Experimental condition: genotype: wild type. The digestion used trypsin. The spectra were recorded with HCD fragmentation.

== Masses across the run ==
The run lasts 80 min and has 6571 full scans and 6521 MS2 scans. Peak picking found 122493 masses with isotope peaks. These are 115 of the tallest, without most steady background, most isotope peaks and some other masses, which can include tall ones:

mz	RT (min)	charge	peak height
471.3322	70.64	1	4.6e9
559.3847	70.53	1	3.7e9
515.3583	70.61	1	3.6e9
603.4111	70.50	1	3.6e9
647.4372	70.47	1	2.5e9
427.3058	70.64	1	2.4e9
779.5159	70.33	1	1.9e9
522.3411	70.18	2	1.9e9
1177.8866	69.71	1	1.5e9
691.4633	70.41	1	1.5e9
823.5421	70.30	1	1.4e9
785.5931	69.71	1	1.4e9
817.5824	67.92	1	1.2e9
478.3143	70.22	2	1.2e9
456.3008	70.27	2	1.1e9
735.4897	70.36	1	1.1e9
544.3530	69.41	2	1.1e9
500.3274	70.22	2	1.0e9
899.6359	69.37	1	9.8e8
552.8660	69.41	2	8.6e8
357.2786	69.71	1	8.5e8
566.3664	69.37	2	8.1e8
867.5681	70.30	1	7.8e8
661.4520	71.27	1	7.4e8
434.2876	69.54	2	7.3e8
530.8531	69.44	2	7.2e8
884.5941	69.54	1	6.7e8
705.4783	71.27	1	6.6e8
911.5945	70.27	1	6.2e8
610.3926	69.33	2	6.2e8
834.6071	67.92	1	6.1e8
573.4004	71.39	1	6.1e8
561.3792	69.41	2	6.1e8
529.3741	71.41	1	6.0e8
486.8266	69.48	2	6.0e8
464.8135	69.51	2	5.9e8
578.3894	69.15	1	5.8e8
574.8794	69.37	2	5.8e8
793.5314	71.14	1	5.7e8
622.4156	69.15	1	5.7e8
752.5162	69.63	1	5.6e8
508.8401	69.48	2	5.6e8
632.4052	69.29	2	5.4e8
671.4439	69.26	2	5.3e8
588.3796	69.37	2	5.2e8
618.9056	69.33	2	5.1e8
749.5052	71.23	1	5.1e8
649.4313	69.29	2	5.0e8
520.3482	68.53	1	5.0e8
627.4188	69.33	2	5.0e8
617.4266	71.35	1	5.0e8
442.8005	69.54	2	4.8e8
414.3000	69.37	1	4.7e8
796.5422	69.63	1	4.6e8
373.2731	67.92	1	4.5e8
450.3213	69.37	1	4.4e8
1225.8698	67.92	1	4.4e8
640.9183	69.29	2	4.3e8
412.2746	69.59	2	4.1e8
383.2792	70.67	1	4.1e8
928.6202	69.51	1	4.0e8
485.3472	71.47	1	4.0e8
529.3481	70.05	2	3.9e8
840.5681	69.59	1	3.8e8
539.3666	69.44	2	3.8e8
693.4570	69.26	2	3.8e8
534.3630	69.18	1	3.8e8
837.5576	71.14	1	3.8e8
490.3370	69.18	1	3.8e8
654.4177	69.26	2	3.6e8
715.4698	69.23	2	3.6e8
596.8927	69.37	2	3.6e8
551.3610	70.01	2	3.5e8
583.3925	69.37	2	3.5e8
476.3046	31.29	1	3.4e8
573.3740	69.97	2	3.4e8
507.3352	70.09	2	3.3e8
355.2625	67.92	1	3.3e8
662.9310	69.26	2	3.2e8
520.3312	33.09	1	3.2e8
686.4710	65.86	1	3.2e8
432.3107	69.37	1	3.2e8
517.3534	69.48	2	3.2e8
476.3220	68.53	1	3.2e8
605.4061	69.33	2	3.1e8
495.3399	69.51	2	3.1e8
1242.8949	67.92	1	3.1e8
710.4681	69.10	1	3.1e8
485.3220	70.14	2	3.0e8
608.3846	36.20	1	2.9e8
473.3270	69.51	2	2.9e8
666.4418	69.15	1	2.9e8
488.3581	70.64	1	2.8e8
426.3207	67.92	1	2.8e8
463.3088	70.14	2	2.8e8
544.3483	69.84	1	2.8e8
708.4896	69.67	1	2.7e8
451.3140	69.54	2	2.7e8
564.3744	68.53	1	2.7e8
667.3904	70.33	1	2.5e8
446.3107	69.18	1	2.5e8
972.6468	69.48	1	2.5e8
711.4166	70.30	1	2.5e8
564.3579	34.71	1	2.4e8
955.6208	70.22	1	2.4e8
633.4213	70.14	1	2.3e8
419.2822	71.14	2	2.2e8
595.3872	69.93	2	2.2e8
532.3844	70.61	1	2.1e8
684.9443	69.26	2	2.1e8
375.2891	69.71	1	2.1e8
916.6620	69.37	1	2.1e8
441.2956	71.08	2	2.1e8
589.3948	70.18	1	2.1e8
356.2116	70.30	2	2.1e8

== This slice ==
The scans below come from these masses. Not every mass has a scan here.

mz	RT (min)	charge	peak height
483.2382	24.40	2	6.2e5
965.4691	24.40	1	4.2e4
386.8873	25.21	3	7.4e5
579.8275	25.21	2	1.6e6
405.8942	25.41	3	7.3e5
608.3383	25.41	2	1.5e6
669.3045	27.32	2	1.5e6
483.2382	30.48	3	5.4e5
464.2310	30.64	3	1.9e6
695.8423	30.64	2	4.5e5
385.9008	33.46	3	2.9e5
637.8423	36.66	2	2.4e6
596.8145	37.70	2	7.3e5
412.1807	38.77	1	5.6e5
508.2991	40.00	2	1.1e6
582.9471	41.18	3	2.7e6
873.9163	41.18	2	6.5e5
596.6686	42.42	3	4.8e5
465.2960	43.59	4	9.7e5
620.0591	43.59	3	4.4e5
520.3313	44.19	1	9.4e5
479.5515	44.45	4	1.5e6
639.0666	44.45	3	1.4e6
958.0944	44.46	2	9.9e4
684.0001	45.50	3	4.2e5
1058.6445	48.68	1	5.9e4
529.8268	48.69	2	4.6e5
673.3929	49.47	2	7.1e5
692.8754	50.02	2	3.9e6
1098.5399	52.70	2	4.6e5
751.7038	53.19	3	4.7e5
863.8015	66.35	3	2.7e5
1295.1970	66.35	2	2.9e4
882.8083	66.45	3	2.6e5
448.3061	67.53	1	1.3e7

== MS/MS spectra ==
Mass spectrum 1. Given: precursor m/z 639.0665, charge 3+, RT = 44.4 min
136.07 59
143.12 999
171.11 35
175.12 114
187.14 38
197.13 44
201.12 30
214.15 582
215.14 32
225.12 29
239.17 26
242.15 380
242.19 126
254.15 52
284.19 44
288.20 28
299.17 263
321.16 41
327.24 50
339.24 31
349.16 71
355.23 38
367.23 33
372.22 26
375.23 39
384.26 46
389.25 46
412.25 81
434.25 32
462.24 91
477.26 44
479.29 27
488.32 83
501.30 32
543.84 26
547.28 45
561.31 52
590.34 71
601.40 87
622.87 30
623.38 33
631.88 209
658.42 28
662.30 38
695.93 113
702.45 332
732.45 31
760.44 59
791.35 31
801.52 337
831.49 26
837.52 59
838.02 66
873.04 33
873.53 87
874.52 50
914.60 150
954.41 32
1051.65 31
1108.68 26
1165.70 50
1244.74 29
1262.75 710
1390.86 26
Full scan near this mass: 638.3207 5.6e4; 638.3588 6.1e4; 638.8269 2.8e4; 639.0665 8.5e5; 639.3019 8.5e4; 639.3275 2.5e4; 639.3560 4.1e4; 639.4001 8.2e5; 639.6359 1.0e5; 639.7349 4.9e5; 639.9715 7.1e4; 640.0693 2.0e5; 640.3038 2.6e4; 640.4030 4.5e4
Likeliest peptide: [Carbamidomethyl]-LAGLLKPGGHLVTLVTLR (probable, 85%)
Fragment ions: a1 at 143.12, b1 at 171.11, y1 at 175.12, internal TL-CO at 187.14, internal TL-H2O at 197.13, internal VT at 201.12, a2 at 214.15, internal TL at 215.14, b2 at 242.15, internal LK at 242.19, internal GLL at 284.19, y2 at 288.20, b3 at 299.17, internal LKP at 339.24, internal PGGH at 349.16, internal AGLL at 355.23, b7-NH3²⁺ at 367.23, y3-NH3 at 372.22, a4 at 384.26, y3 at 389.25, b4 at 412.25, internal PGGHL at 462.24, y4 at 488.32, b10²⁺ at 501.30, internal PGGHLV at 561.31, y5 at 601.40, y12-H2O²⁺ at 622.87, y12-H2O²⁺+i at 623.38, y12²⁺ at 631.88, y13²⁺ at 695.93, y6 at 702.45, y7 at 801.52, y16²⁺ at 837.52, y16²⁺+i at 838.02, y17²⁺ at 873.04, y8 at 914.60, y9 at 1051.65, y10 at 1108.68, y11 at 1165.70, y12-H2O at 1244.74, y12 at 1262.75

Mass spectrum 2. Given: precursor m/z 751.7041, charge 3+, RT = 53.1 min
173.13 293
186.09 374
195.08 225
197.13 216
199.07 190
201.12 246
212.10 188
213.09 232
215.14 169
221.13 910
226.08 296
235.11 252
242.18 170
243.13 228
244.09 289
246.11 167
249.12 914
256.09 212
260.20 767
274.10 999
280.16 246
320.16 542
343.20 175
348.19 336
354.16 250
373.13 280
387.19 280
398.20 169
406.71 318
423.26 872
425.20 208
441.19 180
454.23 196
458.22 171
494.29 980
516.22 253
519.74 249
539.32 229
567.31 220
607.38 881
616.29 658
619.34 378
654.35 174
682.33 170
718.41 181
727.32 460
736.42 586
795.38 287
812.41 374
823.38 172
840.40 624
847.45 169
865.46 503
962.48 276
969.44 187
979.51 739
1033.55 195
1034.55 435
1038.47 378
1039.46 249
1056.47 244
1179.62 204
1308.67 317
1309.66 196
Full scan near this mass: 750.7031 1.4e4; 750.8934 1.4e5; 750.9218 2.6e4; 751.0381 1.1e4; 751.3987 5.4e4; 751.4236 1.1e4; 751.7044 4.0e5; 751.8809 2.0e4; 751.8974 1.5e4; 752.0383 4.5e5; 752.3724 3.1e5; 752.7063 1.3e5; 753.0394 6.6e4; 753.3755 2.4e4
Likeliest peptide: [Carbamidomethyl]-TDLEM[Oxidation]QIEQLNEELAYLK (favoured, 70%)
Fragment ions: y2-H2O at 242.18, a2 at 246.11, b2-H2O at 256.09, y2 at 260.20, b2 at 274.10, internal LAY at 348.19, internal NEE at 373.13, b3 at 387.19, y3 at 423.26, y4 at 494.29, b4 at 516.22, y5 at 607.38, y6-H2O at 718.41, b6-CH4SO at 727.32, y6 at 736.42, b7-CH4SO at 840.40, y7-H2O at 847.45, y7 at 865.46, y8-NH3 at 962.48, b8-CH4SO at 969.44, y8 at 979.51

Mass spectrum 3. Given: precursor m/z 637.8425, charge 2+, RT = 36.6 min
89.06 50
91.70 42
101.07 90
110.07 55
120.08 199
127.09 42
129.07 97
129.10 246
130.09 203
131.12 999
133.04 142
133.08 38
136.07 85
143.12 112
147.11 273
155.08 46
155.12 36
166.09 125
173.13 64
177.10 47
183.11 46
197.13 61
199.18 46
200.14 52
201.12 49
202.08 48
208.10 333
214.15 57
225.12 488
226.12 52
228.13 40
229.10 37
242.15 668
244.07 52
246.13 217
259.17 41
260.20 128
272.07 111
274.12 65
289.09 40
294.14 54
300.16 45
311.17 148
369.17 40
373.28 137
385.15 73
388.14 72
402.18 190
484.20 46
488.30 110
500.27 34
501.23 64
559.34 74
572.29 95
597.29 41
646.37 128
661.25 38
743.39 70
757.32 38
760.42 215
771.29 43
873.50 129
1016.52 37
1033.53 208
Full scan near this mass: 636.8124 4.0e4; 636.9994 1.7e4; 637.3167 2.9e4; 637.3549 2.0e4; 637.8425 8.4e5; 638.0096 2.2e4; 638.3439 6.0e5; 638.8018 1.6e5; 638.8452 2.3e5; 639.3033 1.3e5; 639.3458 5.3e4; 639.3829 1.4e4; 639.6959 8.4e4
Likeliest peptide: LQC[Carbamidomethyl]LNSADLLK (secure, 99%)
Fragment ions: immonium Q at 101.07, y1-H2O at 129.10, y1-NH3 at 130.09, immonium C(cam) at 133.04, y1 at 147.11, internal LN-CO at 200.14, internal NS at 202.08, a2 at 214.15, b2-NH3 at 225.12, internal LN at 228.13, b2 at 242.15, y2 at 260.20, internal QC[Carbamidomethyl] at 289.09, internal ADL at 300.16, y3 at 373.28, b3-NH3 at 385.15, internal NSAD at 388.14, b3 at 402.18, y4 at 488.30, y5 at 559.34, y10-H2O²⁺ at 572.29, y6 at 646.37, y7-NH3 at 743.39, y7 at 760.42, y8 at 873.50, y9 at 1033.53

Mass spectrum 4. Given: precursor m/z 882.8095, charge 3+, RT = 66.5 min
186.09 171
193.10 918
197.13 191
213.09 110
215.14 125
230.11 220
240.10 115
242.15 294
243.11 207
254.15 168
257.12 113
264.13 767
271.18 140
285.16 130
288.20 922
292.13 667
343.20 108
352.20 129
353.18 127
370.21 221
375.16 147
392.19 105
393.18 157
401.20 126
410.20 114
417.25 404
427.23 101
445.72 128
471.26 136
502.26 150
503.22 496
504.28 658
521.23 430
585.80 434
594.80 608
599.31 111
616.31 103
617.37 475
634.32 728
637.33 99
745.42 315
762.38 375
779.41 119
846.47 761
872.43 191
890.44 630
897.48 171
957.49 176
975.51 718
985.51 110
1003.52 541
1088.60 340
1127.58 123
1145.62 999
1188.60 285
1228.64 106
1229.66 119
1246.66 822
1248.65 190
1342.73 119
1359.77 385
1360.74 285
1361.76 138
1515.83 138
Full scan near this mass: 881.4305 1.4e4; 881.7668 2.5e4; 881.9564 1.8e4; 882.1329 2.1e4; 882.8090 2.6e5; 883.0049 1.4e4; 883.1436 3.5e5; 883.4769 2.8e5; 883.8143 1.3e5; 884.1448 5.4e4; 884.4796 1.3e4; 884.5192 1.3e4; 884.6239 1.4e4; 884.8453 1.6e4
Likeliest peptide: [Carbamidomethyl]-YATQLQQIQGVITGLETQLSELR (favoured, 70%)
Fragment ions: internal QG at 186.09, a1 at 193.10, internal IT-H2O at 197.13, internal IT at 215.14, internal TQ at 230.11, internal QL at 242.15, internal QQ at 257.12, a2 at 264.13, y2-NH3 at 271.18, internal QGV at 285.16, y2 at 288.20, b2 at 292.13, internal TQL at 343.20, internal QLQ at 370.21, b3-H2O at 375.16, b3 at 393.18, internal TGLE at 401.20, y3 at 417.25, internal QIQG at 427.23, internal TQLQ at 471.26, b4-H2O at 503.22, y4 at 504.28, b4 at 521.23, b5-H2O at 616.31, y5 at 617.37, b5 at 634.32, y6 at 745.42, b6 at 762.38, y7 at 846.47, b7-H2O at 872.43, b7 at 890.44, y8-H2O at 957.49, y8 at 975.51, b8-H2O at 985.51, b8 at 1003.52, y9 at 1088.60, y10 at 1145.62, b10 at 1188.60, y11 at 1246.66, y12-NH3 at 1342.73, y12 at 1359.77, y14 at 1515.83

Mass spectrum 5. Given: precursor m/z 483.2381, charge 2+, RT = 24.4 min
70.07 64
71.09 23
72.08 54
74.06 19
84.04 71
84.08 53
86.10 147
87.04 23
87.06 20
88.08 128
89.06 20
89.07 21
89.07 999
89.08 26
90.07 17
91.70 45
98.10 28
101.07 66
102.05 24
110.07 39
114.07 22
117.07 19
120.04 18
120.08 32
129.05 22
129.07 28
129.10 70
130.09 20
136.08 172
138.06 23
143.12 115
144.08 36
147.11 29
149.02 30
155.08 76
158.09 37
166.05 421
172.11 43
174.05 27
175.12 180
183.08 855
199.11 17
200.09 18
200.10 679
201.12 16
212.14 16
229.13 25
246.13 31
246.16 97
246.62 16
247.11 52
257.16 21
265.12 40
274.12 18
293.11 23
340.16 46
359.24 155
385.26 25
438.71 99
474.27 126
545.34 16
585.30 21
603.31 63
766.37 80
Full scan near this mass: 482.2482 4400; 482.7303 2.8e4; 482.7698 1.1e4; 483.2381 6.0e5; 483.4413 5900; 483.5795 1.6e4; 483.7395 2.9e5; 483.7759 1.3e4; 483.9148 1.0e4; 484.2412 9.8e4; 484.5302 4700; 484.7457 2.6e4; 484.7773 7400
Likeliest peptide: AQYEDIAR (probable, 95%)
Fragment ions: immonium E-H2O at 84.04, immonium L/I at 86.10, immonium Q at 101.07, immonium E at 102.05, immonium Y at 136.08, y1-NH3 at 158.09, a2 at 172.11, y1 at 175.12, b2-NH3 at 183.08, b2 at 200.10, y2-NH3 at 229.13, y2 at 246.16, internal YE-CO at 265.12, internal YE at 293.11, y3 at 359.24, y7-H2O²⁺ at 438.71, y4 at 474.27, y5-H2O at 585.30, y5 at 603.31, y6 at 766.37

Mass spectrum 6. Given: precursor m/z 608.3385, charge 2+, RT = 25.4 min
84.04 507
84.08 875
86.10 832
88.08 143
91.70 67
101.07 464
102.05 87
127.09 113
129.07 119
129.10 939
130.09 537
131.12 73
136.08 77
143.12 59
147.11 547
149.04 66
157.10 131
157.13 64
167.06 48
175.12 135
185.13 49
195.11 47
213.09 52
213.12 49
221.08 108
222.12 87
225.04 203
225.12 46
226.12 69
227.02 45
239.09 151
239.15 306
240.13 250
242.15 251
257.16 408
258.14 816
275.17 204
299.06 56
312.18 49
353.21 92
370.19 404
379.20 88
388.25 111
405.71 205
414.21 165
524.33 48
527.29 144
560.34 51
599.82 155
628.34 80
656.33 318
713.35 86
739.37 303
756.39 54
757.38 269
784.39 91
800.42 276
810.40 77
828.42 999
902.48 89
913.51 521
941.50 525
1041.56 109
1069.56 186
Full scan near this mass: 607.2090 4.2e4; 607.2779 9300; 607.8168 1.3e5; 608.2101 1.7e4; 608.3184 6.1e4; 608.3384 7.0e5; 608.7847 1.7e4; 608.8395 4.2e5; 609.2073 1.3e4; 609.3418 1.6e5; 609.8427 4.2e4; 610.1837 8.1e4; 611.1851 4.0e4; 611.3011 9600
Likeliest peptide: [Carbamidomethyl]-RAELETALQK (outside chance, 30%); or RAE[Carbamidomethyl]LETALQK (outside chance, 20%)
The site of the modification is ambiguous.
Fragment ions, assuming the first: immonium E-H2O at 84.04, immonium K-NH3 at 84.08, immonium L/I at 86.10, immonium Q at 101.07, immonium E at 102.05, y1-H2O at 129.10, y1-NH3 at 130.09, y1 at 147.11, internal AL-CO at 157.13, internal AL at 185.13, internal LQ at 242.15, y2-H2O at 257.16, y2-NH3 at 258.14, y2 at 275.17, b6-H2O²⁺ at 370.19, b6²⁺ at 379.20, y3 at 388.25, b7-H2O²⁺ at 405.71, b3 at 414.21, b4 at 527.29, y5 at 560.34, precursor-NH3²⁺ at 599.82, a5 at 628.34, b5 at 656.33, b6-H2O at 739.37, b6 at 757.38, a7 at 800.42, b7 at 828.42, a8 at 913.51, b8 at 941.50, a9 at 1041.56, b9 at 1069.56

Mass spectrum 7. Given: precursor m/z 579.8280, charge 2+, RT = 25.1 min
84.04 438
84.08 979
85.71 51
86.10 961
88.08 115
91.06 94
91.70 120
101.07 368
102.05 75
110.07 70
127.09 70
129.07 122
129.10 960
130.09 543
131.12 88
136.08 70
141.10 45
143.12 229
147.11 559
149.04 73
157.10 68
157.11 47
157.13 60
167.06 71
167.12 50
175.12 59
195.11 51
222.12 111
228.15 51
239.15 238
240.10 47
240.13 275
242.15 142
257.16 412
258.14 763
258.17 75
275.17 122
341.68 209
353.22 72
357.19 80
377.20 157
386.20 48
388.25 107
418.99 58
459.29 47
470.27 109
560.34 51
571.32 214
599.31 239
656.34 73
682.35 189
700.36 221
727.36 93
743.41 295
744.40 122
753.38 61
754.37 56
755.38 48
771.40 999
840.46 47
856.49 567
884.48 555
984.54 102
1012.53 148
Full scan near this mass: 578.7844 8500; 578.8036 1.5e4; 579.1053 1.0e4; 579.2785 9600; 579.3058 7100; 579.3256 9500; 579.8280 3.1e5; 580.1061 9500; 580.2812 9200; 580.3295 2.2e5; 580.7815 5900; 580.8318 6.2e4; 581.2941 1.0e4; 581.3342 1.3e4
Likeliest peptide: RAELETALQK (secure, 99%)
Fragment ions: immonium E-H2O at 84.04, immonium K-NH3 at 84.08, immonium L/I at 86.10, immonium Q at 101.07, immonium E at 102.05, y1-H2O at 129.10, y1-NH3 at 130.09, y1 at 147.11, b2 at 228.15, internal LQ at 242.15, y2-H2O at 257.16, y2-NH3 at 258.14, y2 at 275.17, b6-H2O²⁺ at 341.68, b3 at 357.19, b7-H2O²⁺ at 377.20, b7²⁺ at 386.20, y3 at 388.25, y4 at 459.29, b4 at 470.27, y5 at 560.34, precursor-NH3²⁺ at 571.32, b5 at 599.31, b6-H2O at 682.35, b6 at 700.36, a7 at 743.41, b7-H2O at 753.38, b7-NH3 at 754.37, b7 at 771.40, a8 at 856.49, b8 at 884.48, y9-H2O at 984.54, b9 at 1012.53

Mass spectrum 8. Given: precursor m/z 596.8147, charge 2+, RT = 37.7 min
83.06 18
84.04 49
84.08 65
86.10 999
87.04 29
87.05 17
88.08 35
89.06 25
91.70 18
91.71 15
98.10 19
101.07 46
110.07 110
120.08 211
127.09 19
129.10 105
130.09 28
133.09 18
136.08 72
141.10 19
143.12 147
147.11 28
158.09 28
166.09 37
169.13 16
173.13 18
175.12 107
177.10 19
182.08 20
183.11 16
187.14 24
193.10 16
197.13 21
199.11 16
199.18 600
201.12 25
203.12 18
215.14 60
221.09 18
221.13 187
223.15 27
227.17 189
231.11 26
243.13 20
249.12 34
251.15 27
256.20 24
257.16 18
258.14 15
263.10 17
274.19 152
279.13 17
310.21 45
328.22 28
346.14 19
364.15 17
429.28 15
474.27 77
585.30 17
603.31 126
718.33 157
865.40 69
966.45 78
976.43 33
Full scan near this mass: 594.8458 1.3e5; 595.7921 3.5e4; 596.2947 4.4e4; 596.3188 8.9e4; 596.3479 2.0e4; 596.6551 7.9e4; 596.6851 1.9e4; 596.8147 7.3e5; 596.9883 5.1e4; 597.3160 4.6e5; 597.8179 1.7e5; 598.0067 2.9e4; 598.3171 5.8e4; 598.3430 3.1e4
Likeliest peptide: LLTFDEAEVR (secure, 99%)
Fragment ions: immonium E-H2O at 84.04, immonium L/I at 86.10, immonium F at 120.08, y1-NH3 at 158.09, y1 at 175.12, internal LT-CO at 187.14, internal LT-H2O at 197.13, a2 at 199.18, internal LT at 215.14, internal TF-CO at 221.13, b2 at 227.17, internal TF-H2O at 231.11, internal TF at 249.12, y2-NH3 at 257.16, internal FD at 263.10, y2 at 274.19, b3-H2O at 310.21, b3 at 328.22, internal TFD-H2O at 346.14, internal TFD at 364.15, y4 at 474.27, y5-H2O at 585.30, y5 at 603.31, y6 at 718.33, y7 at 865.40, y8 at 966.45

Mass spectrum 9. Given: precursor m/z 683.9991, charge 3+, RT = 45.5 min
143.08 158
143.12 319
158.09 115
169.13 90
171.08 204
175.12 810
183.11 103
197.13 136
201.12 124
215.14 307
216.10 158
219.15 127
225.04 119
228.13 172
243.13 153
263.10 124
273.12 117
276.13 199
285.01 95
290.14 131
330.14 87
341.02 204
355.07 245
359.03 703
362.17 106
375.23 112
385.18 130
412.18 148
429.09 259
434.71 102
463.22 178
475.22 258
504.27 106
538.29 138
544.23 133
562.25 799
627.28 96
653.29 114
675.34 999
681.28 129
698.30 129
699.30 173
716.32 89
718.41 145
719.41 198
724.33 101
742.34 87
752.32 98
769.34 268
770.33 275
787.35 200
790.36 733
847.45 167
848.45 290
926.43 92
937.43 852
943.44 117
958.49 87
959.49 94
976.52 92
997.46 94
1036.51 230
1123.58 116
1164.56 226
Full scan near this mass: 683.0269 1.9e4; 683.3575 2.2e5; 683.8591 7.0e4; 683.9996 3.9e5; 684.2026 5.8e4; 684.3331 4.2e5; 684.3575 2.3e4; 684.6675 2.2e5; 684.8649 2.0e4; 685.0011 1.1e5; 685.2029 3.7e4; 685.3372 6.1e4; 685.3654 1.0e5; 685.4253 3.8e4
Likeliest peptide: [Carbamidomethyl]-GTGGVDTAAVGAVFDISNADR (uncertain, 50%)
Fragment ions: internal AA at 143.08, y1-NH3 at 158.09, y1 at 175.12, internal IS-H2O at 183.11, internal IS at 201.12, b2 at 216.10, internal AVG at 228.13, internal FD at 263.10, b3 at 273.12, y2 at 290.14, b4 at 330.14, internal VFD at 362.17, internal FDIS at 463.22, y4 at 475.22, b6 at 544.23, y5 at 562.25, b7-H2O at 627.28, y6 at 675.34, b8-H2O at 698.30, b8 at 716.32, b9-H2O at 769.34, b9 at 787.35, y7 at 790.36, y8 at 937.43, b11 at 943.44, y9 at 1036.51, y11 at 1164.56

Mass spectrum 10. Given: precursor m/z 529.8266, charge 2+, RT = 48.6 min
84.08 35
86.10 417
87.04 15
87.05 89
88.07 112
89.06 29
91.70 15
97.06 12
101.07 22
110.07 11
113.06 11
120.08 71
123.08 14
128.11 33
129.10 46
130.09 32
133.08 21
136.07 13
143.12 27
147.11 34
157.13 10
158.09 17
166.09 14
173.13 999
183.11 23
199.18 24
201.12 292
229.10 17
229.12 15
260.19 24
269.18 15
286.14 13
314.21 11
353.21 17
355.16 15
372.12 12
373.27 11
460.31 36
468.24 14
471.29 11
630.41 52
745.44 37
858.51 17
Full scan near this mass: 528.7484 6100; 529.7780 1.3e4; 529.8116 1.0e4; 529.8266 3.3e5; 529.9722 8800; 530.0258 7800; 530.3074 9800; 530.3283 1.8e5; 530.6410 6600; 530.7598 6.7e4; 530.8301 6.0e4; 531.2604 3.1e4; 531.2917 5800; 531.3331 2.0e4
Likeliest peptide: SLLDGISLLK (secure, 99%)
Fragment ions: immonium K-NH3 at 84.08, immonium L/I at 86.10, y1-H2O at 129.10, y1-NH3 at 130.09, y1 at 147.11, a2 at 173.13, b2-H2O at 183.11, b2 at 201.12, internal LD at 229.12, y2 at 260.19, internal LDG at 286.14, b3 at 314.21, y3 at 373.27, y4 at 460.31, b5-H2O at 468.24, y6 at 630.41, y7 at 745.44, y8 at 858.51

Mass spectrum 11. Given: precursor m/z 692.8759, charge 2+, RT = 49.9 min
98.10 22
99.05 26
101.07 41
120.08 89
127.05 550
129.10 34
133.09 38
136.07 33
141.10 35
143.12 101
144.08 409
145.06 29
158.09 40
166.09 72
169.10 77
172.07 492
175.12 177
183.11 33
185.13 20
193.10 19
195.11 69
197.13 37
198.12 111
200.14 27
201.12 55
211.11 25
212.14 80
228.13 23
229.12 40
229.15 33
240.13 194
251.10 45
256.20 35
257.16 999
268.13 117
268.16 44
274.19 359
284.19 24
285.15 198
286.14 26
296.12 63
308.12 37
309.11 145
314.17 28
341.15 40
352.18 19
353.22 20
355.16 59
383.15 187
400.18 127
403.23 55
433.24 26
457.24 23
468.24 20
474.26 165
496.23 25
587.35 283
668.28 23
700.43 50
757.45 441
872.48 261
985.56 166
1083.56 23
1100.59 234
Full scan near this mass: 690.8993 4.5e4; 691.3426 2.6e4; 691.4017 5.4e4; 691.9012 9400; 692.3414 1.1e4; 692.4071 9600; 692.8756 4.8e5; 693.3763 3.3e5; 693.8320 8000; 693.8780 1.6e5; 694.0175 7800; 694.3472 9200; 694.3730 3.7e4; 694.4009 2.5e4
Likeliest peptide: [Carbamidomethyl]-NLDLDGIIAEVR (favoured, 80%)
Fragment ions: a1 at 144.08, y1-NH3 at 158.09, b1 at 172.07, y1 at 175.12, internal IA at 185.13, internal LD-CO at 201.12, internal LD at 229.12, a2 at 257.16, b2-NH3 at 268.13, y2 at 274.19, internal GII at 284.19, b2 at 285.15, internal LDG at 286.14, internal IAE at 314.17, b3-NH3 at 383.15, b3 at 400.18, y3 at 403.23, y4-NH3 at 457.24, y4 at 474.26, b4-NH3 at 496.23, y5 at 587.35, b6-NH3 at 668.28, y6 at 700.43, y7 at 757.45, y8 at 872.48, y9 at 985.56, y10-NH3 at 1083.56, y10 at 1100.59

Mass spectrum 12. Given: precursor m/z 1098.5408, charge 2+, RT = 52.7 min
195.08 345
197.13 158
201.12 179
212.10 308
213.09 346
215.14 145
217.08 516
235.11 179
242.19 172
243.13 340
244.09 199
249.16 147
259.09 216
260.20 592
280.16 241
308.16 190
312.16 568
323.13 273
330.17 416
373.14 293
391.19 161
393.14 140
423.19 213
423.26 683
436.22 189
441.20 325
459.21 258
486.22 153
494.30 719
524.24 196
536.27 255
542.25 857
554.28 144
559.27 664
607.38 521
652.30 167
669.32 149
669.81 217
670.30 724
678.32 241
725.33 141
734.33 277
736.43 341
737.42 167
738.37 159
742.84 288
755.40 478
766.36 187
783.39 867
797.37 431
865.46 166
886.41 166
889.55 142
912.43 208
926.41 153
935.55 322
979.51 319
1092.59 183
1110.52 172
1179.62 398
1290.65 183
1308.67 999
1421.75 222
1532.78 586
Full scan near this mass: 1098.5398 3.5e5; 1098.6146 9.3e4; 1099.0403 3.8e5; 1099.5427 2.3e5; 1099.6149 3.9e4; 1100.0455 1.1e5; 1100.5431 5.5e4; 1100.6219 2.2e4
Likeliest peptide: TDLEM[Oxidation]QIEQLNEELAYLK (secure, 99%)
Fragment ions: b2 at 217.08, y2-H2O at 242.19, y2 at 260.20, b3-H2O at 312.16, b3 at 330.17, internal NEE at 373.14, y3 at 423.26, b4-H2O at 441.20, b4 at 459.21, internal LNEE at 486.22, y4 at 494.30, b5-CH4SO at 542.25, y5 at 607.38, b6-CH4SO at 670.30, y6 at 736.43, b7-CH4SO at 783.39, y7 at 865.46, b8-CH4SO at 912.43, y8 at 979.51, y9 at 1092.59

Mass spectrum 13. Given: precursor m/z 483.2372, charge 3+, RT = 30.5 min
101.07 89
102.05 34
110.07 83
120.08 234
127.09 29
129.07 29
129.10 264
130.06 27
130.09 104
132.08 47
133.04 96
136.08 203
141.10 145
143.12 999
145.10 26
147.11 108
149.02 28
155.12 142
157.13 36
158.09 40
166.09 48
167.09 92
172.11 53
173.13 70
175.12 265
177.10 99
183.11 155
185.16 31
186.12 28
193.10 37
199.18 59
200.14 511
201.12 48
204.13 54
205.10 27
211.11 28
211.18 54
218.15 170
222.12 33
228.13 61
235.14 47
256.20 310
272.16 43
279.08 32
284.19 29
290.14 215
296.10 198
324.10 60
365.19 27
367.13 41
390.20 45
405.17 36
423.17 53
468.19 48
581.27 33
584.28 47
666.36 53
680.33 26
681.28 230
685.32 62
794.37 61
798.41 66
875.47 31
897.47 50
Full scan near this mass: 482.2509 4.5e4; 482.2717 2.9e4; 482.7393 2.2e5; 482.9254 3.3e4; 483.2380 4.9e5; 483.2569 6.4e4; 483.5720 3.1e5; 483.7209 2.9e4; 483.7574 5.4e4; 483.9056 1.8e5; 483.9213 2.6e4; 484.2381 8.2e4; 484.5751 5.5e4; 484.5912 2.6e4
Likeliest peptide: NIC[Carbamidomethyl]YVITH[Carbamidomethyl]GDAK (favoured, 70%)
Fragment ions: immonium H at 110.07, y1-H2O at 129.10, y1-NH3 at 130.09, immonium C(cam) at 133.04, immonium Y at 136.08, y1 at 147.11, y3²⁺ at 167.09, a2 at 200.14, y2-NH3 at 201.12, b2-NH3 at 211.11, y2 at 218.15, b2 at 228.13, internal H[Carbamidomethyl]GD at 367.13, y4 at 390.20, internal C[Carbamidomethyl]YV at 423.17, internal TH[Carbamidomethyl]GD at 468.19, y5 at 584.28, y6 at 685.32, y7 at 798.41, y8 at 897.47

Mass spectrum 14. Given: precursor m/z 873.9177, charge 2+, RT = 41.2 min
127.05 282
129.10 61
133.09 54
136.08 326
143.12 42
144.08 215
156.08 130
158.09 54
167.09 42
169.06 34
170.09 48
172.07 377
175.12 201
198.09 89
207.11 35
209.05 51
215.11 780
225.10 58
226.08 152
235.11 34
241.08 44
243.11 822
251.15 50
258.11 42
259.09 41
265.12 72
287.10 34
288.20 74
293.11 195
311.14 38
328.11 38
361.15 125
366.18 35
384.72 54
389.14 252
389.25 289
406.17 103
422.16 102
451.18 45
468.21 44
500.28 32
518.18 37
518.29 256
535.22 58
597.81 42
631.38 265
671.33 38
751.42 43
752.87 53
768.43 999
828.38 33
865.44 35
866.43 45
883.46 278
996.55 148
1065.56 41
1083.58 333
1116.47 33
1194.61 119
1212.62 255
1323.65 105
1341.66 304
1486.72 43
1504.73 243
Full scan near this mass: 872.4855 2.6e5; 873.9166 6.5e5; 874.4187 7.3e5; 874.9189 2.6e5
Likeliest peptide: [Carbamidomethyl]-NAYEESLDHLETLR (probable, 85%)
Fragment ions: immonium Y at 136.08, a1 at 144.08, y1-NH3 at 158.09, b1 at 172.07, y1 at 175.12, internal AY-CO at 207.11, a2 at 215.11, b2-H2O at 225.10, b2-NH3 at 226.08, internal AY at 235.11, internal EE-H2O at 241.08, b2 at 243.11, internal HL at 251.15, internal EE at 259.09, internal YE-CO at 265.12, y2 at 288.20, internal YE at 293.11, internal LDH at 366.18, b3-NH3 at 389.14, y3 at 389.25, b3 at 406.17, internal YEE at 422.16, y4-H2O at 500.28, b4-NH3 at 518.18, y4 at 518.29, b4 at 535.22, y10-H2O²⁺ at 597.81, y5 at 631.38, y11²⁺ at 671.33, y12²⁺ at 752.87, y6 at 768.43, y7-NH3 at 866.43, y7 at 883.46, y8 at 996.55, y9 at 1083.58, b9 at 1116.47, y10-H2O at 1194.61, y10 at 1212.62, y11-H2O at 1323.65, y11 at 1341.66, y12-H2O at 1486.72, y12 at 1504.73

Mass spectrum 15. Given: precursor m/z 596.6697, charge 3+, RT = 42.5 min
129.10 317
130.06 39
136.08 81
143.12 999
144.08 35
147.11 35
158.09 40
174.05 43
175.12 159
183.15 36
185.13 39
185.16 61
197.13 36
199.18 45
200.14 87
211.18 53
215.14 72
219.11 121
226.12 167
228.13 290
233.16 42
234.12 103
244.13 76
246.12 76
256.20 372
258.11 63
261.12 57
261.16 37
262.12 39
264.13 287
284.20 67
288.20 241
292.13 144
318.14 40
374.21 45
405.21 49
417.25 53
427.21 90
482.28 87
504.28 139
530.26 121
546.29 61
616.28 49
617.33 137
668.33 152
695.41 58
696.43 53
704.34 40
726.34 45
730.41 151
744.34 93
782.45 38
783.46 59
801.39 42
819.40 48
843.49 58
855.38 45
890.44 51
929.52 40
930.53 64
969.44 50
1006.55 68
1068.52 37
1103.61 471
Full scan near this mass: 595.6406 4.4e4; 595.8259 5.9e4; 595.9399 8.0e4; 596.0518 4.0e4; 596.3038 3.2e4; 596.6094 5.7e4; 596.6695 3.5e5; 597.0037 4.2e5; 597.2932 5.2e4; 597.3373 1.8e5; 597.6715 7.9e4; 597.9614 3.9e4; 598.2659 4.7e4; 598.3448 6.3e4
Likeliest peptide: [Carbamidomethyl]-ILASDKPYILAEELR (favoured, 75%)
Fragment ions: immonium Y at 136.08, a1 at 143.12, y1-NH3 at 158.09, y1 at 175.12, internal LA at 185.13, internal DK at 244.13, a2 at 256.20, internal PY at 261.12, b2 at 284.20, y2 at 288.20, internal PYI at 374.21, y3 at 417.25, y4 at 546.29, y5 at 617.33, y6 at 730.41, y7 at 843.49, y8 at 1006.55, y9 at 1103.61

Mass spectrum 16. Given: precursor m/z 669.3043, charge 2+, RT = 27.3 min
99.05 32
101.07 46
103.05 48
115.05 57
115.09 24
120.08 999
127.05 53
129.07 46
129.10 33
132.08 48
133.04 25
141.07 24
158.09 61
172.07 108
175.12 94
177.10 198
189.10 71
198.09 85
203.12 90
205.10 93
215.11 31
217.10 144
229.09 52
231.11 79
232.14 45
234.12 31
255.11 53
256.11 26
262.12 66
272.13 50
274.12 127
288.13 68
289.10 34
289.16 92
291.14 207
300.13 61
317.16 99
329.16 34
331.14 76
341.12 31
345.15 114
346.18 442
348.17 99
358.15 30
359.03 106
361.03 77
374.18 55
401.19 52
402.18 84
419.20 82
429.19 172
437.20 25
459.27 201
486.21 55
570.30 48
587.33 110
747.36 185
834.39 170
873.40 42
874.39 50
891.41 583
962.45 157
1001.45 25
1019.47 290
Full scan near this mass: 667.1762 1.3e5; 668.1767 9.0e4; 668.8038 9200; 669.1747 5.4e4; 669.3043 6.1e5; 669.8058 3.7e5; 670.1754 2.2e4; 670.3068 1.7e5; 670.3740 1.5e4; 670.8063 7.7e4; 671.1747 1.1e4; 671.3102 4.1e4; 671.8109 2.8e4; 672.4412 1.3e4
Likeliest peptide: GGGFGAGSC[Carbamidomethyl]QLGGGR (secure, 99%)
Fragment ions: immonium Q at 101.07, b2 at 115.05, immonium F at 120.08, internal GA at 129.07, immonium C(cam) at 133.04, y1-NH3 at 158.09, b3 at 172.07, y1 at 175.12, internal GF-CO at 177.10, internal GF at 205.10, y2-NH3 at 215.11, y2 at 232.14, internal GGF at 262.12, y3-NH3 at 272.13, internal C[Carbamidomethyl]Q at 289.10, y3 at 289.16, y4-NH3 at 329.16, y4 at 346.18, b5-H2O at 358.15, y7²⁺ at 374.18, b6-H2O at 429.19, y9-H2O²⁺ at 437.20, y5 at 459.27, b7-H2O at 486.21, y6-NH3 at 570.30, y6 at 587.33, y7 at 747.36, y8 at 834.39, y9-H2O at 873.40, y9-NH3 at 874.39, y9 at 891.41, y10 at 962.45, y11-H2O at 1001.45, y11 at 1019.47

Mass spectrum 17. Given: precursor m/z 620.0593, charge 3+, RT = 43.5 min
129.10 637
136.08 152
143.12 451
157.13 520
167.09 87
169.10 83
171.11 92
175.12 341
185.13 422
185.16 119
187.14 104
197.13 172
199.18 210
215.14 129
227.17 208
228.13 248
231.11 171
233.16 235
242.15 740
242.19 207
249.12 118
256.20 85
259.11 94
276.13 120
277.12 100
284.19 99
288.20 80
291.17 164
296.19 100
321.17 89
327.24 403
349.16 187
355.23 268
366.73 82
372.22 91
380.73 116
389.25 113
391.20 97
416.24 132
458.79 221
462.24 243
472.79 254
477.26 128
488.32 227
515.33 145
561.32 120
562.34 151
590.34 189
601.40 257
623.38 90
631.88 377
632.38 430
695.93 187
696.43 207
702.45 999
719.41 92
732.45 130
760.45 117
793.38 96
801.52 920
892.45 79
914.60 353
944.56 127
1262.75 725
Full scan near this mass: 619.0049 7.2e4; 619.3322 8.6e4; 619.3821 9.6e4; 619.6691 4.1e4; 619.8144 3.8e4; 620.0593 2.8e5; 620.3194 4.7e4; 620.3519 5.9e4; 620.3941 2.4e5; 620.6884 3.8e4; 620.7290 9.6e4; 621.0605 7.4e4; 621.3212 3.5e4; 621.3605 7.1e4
Against scan 1, this peptide measures about 57.02 Da lighter. The peaks in common include that scan's y4, y5, y6, y7, y8, y12, y12²⁺ and y13²⁺. Shifted by that mass, divided by the ion's charge: that scan's b2 to 185.13, b3 to 242.15, b4 to 355.23, b10²⁺ to 472.79.
Likeliest peptide: LAGLLKPGGHLVTLVTLR (secure, 99%)
Fragment ions: internal GL-CO at 143.12, a2 at 157.13, internal GL at 171.11, y1 at 175.12, b2 at 185.13, internal TL-CO at 187.14, internal TL-H2O at 197.13, internal LL-CO at 199.18, internal TL at 215.14, internal LL at 227.17, b3 at 242.15, internal LK at 242.19, internal GLL at 284.19, y2 at 288.20, a4 at 327.24, internal PGGH at 349.16, b4 at 355.23, y3-NH3 at 372.22, y3 at 389.25, internal PGGHL at 462.24, b10²⁺ at 472.79, y4 at 488.32, internal PGGHLV at 561.32, y5 at 601.40, y12²⁺ at 631.88, y12²⁺+i at 632.38, y13²⁺ at 695.93, y13²⁺+i at 696.43, y6 at 702.45, y7 at 801.52, y8 at 914.60, b10 at 944.56, y12 at 1262.75

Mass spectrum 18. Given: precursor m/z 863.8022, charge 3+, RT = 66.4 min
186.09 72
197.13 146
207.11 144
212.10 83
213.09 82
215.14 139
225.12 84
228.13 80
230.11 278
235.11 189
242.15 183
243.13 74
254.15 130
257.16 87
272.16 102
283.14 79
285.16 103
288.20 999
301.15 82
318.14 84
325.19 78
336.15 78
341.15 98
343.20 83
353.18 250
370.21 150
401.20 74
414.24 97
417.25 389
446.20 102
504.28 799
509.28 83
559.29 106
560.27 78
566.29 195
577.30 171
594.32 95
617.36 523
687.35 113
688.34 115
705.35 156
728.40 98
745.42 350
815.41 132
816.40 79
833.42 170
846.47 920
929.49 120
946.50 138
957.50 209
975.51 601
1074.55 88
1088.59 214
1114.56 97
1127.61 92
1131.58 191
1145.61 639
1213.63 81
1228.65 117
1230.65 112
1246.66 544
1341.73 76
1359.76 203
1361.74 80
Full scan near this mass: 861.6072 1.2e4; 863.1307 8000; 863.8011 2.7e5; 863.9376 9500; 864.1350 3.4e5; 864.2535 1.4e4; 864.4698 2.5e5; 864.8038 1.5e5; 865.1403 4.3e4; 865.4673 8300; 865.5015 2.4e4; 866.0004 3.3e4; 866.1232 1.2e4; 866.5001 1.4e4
Likeliest peptide: YATQLQQIQGVITGLETQLSELR (secure, 99%)
Fragment ions: internal QG at 186.09, internal IT-H2O at 197.13, a2 at 207.11, internal TQ-H2O at 212.10, internal IT at 215.14, internal LE-H2O at 225.12, internal TQ at 230.11, b2 at 235.11, internal QL at 242.15, internal LE at 243.13, internal ITG-H2O at 254.15, internal ITG at 272.16, internal ATQ-H2O at 283.14, internal QGV at 285.16, y2 at 288.20, internal ATQ at 301.15, b3-H2O at 318.14, internal TQL-H2O at 325.19, b3 at 336.15, internal TQL at 343.20, internal QLQ at 370.21, internal TGLE at 401.20, internal ATQL at 414.24, y3 at 417.25, b4-H2O at 446.20, y4 at 504.28, b5-H2O at 559.29, b5-NH3 at 560.27, b5 at 577.30, y5 at 617.36, b6-H2O at 687.35, b6-NH3 at 688.34, b6 at 705.35, y6-NH3 at 728.40, y6 at 745.42, b7-H2O at 815.41, b7 at 833.42, y7 at 846.47, b8 at 946.50, y8-H2O at 957.50, y8 at 975.51, b9 at 1074.55, y9 at 1088.59, y20²⁺ at 1127.61, b10 at 1131.58, y10 at 1145.61, b11-NH3 at 1213.63, y11-H2O at 1228.65, b11 at 1230.65, y11 at 1246.66, y12-H2O at 1341.73, y12 at 1359.76

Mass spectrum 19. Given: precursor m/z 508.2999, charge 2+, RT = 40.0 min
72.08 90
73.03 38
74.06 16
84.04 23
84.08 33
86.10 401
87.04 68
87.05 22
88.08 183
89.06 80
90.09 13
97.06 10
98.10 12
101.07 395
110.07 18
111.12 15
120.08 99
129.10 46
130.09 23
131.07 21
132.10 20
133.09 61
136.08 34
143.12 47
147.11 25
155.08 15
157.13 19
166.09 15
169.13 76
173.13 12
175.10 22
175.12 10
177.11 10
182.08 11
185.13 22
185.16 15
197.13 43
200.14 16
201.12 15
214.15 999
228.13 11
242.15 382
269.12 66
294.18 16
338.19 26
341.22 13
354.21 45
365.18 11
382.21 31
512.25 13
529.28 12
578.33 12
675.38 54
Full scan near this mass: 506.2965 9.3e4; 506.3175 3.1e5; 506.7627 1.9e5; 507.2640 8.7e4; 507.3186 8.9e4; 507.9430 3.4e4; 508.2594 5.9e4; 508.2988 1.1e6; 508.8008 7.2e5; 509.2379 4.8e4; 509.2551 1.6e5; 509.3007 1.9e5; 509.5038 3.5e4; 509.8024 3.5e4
Likeliest peptide: [Carbamidomethyl]-ALVPGNIFK (uncertain, 40%)
Fragment ions: immonium V at 72.08, immonium K-NH3 at 84.08, immonium L/I at 86.10, immonium N at 87.05, a1 at 101.07, immonium F at 120.08, y1-H2O at 129.10, y1-NH3 at 130.09, y1 at 147.11, internal PG at 155.08, internal VP-CO at 169.13, internal VP at 197.13, internal NI-CO at 200.14, a2 at 214.15, internal NI at 228.13, b2 at 242.15, internal PGN at 269.12, y2 at 294.18, y6²⁺ at 338.19, b3 at 341.22, internal PGNI at 382.21, internal PGNIF at 529.28, y5 at 578.33, y6 at 675.38

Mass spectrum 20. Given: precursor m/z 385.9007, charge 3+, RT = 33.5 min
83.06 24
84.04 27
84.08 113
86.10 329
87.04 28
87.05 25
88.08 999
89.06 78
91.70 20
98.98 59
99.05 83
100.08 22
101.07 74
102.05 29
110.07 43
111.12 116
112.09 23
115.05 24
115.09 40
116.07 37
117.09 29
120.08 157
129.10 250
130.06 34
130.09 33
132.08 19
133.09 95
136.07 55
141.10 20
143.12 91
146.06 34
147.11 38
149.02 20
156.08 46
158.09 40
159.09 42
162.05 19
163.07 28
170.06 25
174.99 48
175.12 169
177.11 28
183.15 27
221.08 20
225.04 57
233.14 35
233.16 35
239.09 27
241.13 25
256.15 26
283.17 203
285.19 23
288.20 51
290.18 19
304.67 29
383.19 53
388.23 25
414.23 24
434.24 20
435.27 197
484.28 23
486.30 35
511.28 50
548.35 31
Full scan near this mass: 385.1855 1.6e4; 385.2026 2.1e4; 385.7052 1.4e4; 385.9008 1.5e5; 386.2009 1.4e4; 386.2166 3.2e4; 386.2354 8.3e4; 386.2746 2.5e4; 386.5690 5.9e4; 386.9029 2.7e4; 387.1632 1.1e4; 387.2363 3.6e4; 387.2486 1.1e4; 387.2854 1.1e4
Likeliest peptide: [Carbamidomethyl]-VKEPPIFIR (favoured, 70%)
Fragment ions: immonium E-H2O at 84.04, immonium K-NH3 at 84.08, immonium L/I at 86.10, immonium E at 102.05, immonium R-NH3 at 112.09, immonium F at 120.08, a1 at 129.10, y1-NH3 at 158.09, y1 at 175.12, b4²⁺ at 256.15, b2 at 285.19, y2 at 288.20, b5²⁺ at 304.67, b3 at 414.23, y3 at 435.27, b4 at 511.28, y4 at 548.35

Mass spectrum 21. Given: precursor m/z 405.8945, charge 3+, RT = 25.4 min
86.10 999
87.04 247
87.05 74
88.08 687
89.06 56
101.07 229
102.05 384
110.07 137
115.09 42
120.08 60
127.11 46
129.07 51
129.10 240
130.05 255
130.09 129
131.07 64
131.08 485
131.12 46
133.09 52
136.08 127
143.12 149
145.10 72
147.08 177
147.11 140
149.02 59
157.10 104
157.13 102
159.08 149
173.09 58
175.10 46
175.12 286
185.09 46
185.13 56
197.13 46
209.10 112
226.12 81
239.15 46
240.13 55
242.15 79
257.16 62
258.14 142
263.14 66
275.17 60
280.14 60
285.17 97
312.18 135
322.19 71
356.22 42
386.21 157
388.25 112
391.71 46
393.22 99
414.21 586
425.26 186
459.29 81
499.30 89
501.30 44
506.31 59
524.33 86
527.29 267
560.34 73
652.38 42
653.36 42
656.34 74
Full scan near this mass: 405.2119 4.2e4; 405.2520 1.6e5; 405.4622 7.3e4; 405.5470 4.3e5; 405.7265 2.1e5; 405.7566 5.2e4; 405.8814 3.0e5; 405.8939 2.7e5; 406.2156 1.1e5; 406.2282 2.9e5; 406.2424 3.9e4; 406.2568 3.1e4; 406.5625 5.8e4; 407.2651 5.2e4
Against scan 7, the neutral mass is about 57.02 Da heavier. The peaks in common include scan 7's y1, y2, y3, y4 and y5. Moved by the same mass: that scan's b2 to 285.17, b3 to 414.21, b4 to 527.29, b5 to 656.34.
Likeliest peptide: [Carbamidomethyl]-RAELETALQK (favoured, 70%)
Fragment ions: immonium L/I at 86.10, immonium Q at 101.07, immonium E at 102.05, y1-H2O at 129.10, y1-NH3 at 130.09, y1 at 147.11, y2-H2O at 257.16, y2-NH3 at 258.14, y2 at 275.17, b2 at 285.17, a3 at 386.21, y3 at 388.25, y7-NH3²⁺ at 393.22, b3 at 414.21, y4 at 459.29, a4 at 499.30, b4 at 527.29, y5 at 560.34, b5 at 656.34

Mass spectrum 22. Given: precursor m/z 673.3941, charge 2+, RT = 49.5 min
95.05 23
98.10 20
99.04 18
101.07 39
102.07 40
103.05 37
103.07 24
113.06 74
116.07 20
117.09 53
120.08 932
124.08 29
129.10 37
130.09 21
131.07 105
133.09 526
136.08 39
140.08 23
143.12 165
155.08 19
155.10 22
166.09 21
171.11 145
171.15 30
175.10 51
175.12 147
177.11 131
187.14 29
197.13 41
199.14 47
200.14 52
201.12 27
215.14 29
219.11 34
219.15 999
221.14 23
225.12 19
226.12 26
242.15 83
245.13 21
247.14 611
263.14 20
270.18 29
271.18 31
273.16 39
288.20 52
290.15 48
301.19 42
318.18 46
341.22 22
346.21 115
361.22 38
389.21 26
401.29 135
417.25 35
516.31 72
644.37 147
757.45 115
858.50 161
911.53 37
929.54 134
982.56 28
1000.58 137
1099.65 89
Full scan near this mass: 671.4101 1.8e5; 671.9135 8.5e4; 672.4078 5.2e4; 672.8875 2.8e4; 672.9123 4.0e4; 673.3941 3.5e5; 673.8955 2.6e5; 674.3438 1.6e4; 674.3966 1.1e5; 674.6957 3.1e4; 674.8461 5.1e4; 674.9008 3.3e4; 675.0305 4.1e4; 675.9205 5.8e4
Likeliest peptide: FVVAATLQDIIR (secure, 99%)
Fragment ions: immonium Q at 101.07, immonium F at 120.08, internal VA-CO at 143.12, internal VA at 171.11, internal VV-CO at 171.15, y1 at 175.12, internal TL-CO at 187.14, internal TL-H2O at 197.13, internal VV at 199.14, internal TL at 215.14, a2 at 219.15, internal LQ at 242.15, b2 at 247.14, internal VVA at 270.18, y2-NH3 at 271.18, y2 at 288.20, internal VVAA at 341.22, b3 at 346.21, y3 at 401.29, b4 at 417.25, y4 at 516.31, y5 at 644.37, y6 at 757.45, y7 at 858.50, y8-H2O at 911.53, y8 at 929.54, y9-H2O at 982.56, y9 at 1000.58, y10 at 1099.65

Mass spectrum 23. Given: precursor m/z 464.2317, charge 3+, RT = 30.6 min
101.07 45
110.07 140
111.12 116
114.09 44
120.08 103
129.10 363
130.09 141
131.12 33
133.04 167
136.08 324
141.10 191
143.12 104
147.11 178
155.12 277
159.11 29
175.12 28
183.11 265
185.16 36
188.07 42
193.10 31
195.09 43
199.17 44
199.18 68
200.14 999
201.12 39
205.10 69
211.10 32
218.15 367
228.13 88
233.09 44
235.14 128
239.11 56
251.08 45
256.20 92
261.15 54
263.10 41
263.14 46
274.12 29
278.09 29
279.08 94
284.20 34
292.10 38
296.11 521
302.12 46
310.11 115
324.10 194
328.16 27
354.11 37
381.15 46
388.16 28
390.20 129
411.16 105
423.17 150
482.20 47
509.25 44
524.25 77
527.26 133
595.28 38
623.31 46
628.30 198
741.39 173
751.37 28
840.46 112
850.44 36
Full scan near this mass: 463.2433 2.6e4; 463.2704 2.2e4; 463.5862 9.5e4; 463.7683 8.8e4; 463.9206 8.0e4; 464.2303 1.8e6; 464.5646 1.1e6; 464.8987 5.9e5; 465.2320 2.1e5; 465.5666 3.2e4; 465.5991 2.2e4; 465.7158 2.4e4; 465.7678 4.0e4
Likeliest peptide: NIC[Carbamidomethyl]YVITHGDAK (secure, 99%)
Fragment ions: immonium H at 110.07, y1-H2O at 129.10, y1-NH3 at 130.09, immonium C(cam) at 133.04, immonium Y at 136.08, y1 at 147.11, internal HG at 195.09, a2 at 200.14, y2-NH3 at 201.12, b2-NH3 at 211.10, y2 at 218.15, b2 at 228.13, internal YV-CO at 235.14, internal TH at 239.11, internal YV at 263.14, internal IC[Carbamidomethyl] at 274.12, internal C[Carbamidomethyl]Y-CO at 296.11, internal HGD at 310.11, internal C[Carbamidomethyl]Y at 324.10, internal HGDA at 381.15, b3 at 388.16, y4 at 390.20, internal THGD at 411.16, internal C[Carbamidomethyl]YV at 423.17, y5-H2O at 509.25, y5 at 527.26, y6 at 628.30, y7 at 741.39, y8 at 840.46

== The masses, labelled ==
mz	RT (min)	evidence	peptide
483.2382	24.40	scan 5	AQYEDIAR
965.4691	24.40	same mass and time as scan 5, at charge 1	AQYEDIAR
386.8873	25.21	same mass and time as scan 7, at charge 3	RAELETALQK
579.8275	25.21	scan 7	RAELETALQK
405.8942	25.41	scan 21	[Carbamidomethyl]-RAELETALQK (uncertain)
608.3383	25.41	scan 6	[Carbamidomethyl]-RAELETALQK (only a guess)
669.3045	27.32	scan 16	GGGFGAGSC[Carbamidomethyl]QLGGGR
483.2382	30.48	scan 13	NIC[Carbamidomethyl]YVITH[Carbamidomethyl]GDAK (uncertain)
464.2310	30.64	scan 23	NIC[Carbamidomethyl]YVITHGDAK
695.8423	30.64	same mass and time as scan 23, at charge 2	NIC[Carbamidomethyl]YVITHGDAK
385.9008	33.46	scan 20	[Carbamidomethyl]-VKEPPIFIR (uncertain)
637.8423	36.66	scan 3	LQC[Carbamidomethyl]LNSADLLK
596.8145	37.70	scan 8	LLTFDEAEVR
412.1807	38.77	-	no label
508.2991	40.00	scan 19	[Carbamidomethyl]-ALVPGNIFK (only a guess)
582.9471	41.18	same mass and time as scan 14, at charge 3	[Carbamidomethyl]-NAYEESLDHLETLR
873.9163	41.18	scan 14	[Carbamidomethyl]-NAYEESLDHLETLR
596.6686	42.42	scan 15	[Carbamidomethyl]-ILASDKPYILAEELR (uncertain)
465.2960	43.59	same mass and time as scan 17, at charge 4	LAGLLKPGGHLVTLVTLR
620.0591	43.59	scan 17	LAGLLKPGGHLVTLVTLR
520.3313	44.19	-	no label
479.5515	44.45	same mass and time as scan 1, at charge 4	[Carbamidomethyl]-LAGLLKPGGHLVTLVTLR
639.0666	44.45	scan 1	[Carbamidomethyl]-LAGLLKPGGHLVTLVTLR
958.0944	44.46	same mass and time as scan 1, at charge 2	[Carbamidomethyl]-LAGLLKPGGHLVTLVTLR
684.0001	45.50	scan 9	[Carbamidomethyl]-GTGGVDTAAVGAVFDISNADR (only a guess)
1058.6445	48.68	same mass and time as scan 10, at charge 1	SLLDGISLLK
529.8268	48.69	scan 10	SLLDGISLLK
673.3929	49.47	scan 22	FVVAATLQDIIR
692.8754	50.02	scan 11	[Carbamidomethyl]-NLDLDGIIAEVR (uncertain)
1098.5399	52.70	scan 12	TDLEM[Oxidation]QIEQLNEELAYLK
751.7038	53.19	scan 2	[Carbamidomethyl]-TDLEM[Oxidation]QIEQLNEELAYLK (uncertain)
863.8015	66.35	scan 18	YATQLQQIQGVITGLETQLSELR
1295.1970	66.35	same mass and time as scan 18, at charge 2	YATQLQQIQGVITGLETQLSELR
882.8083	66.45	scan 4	[Carbamidomethyl]-YATQLQQIQGVITGLETQLSELR (uncertain)
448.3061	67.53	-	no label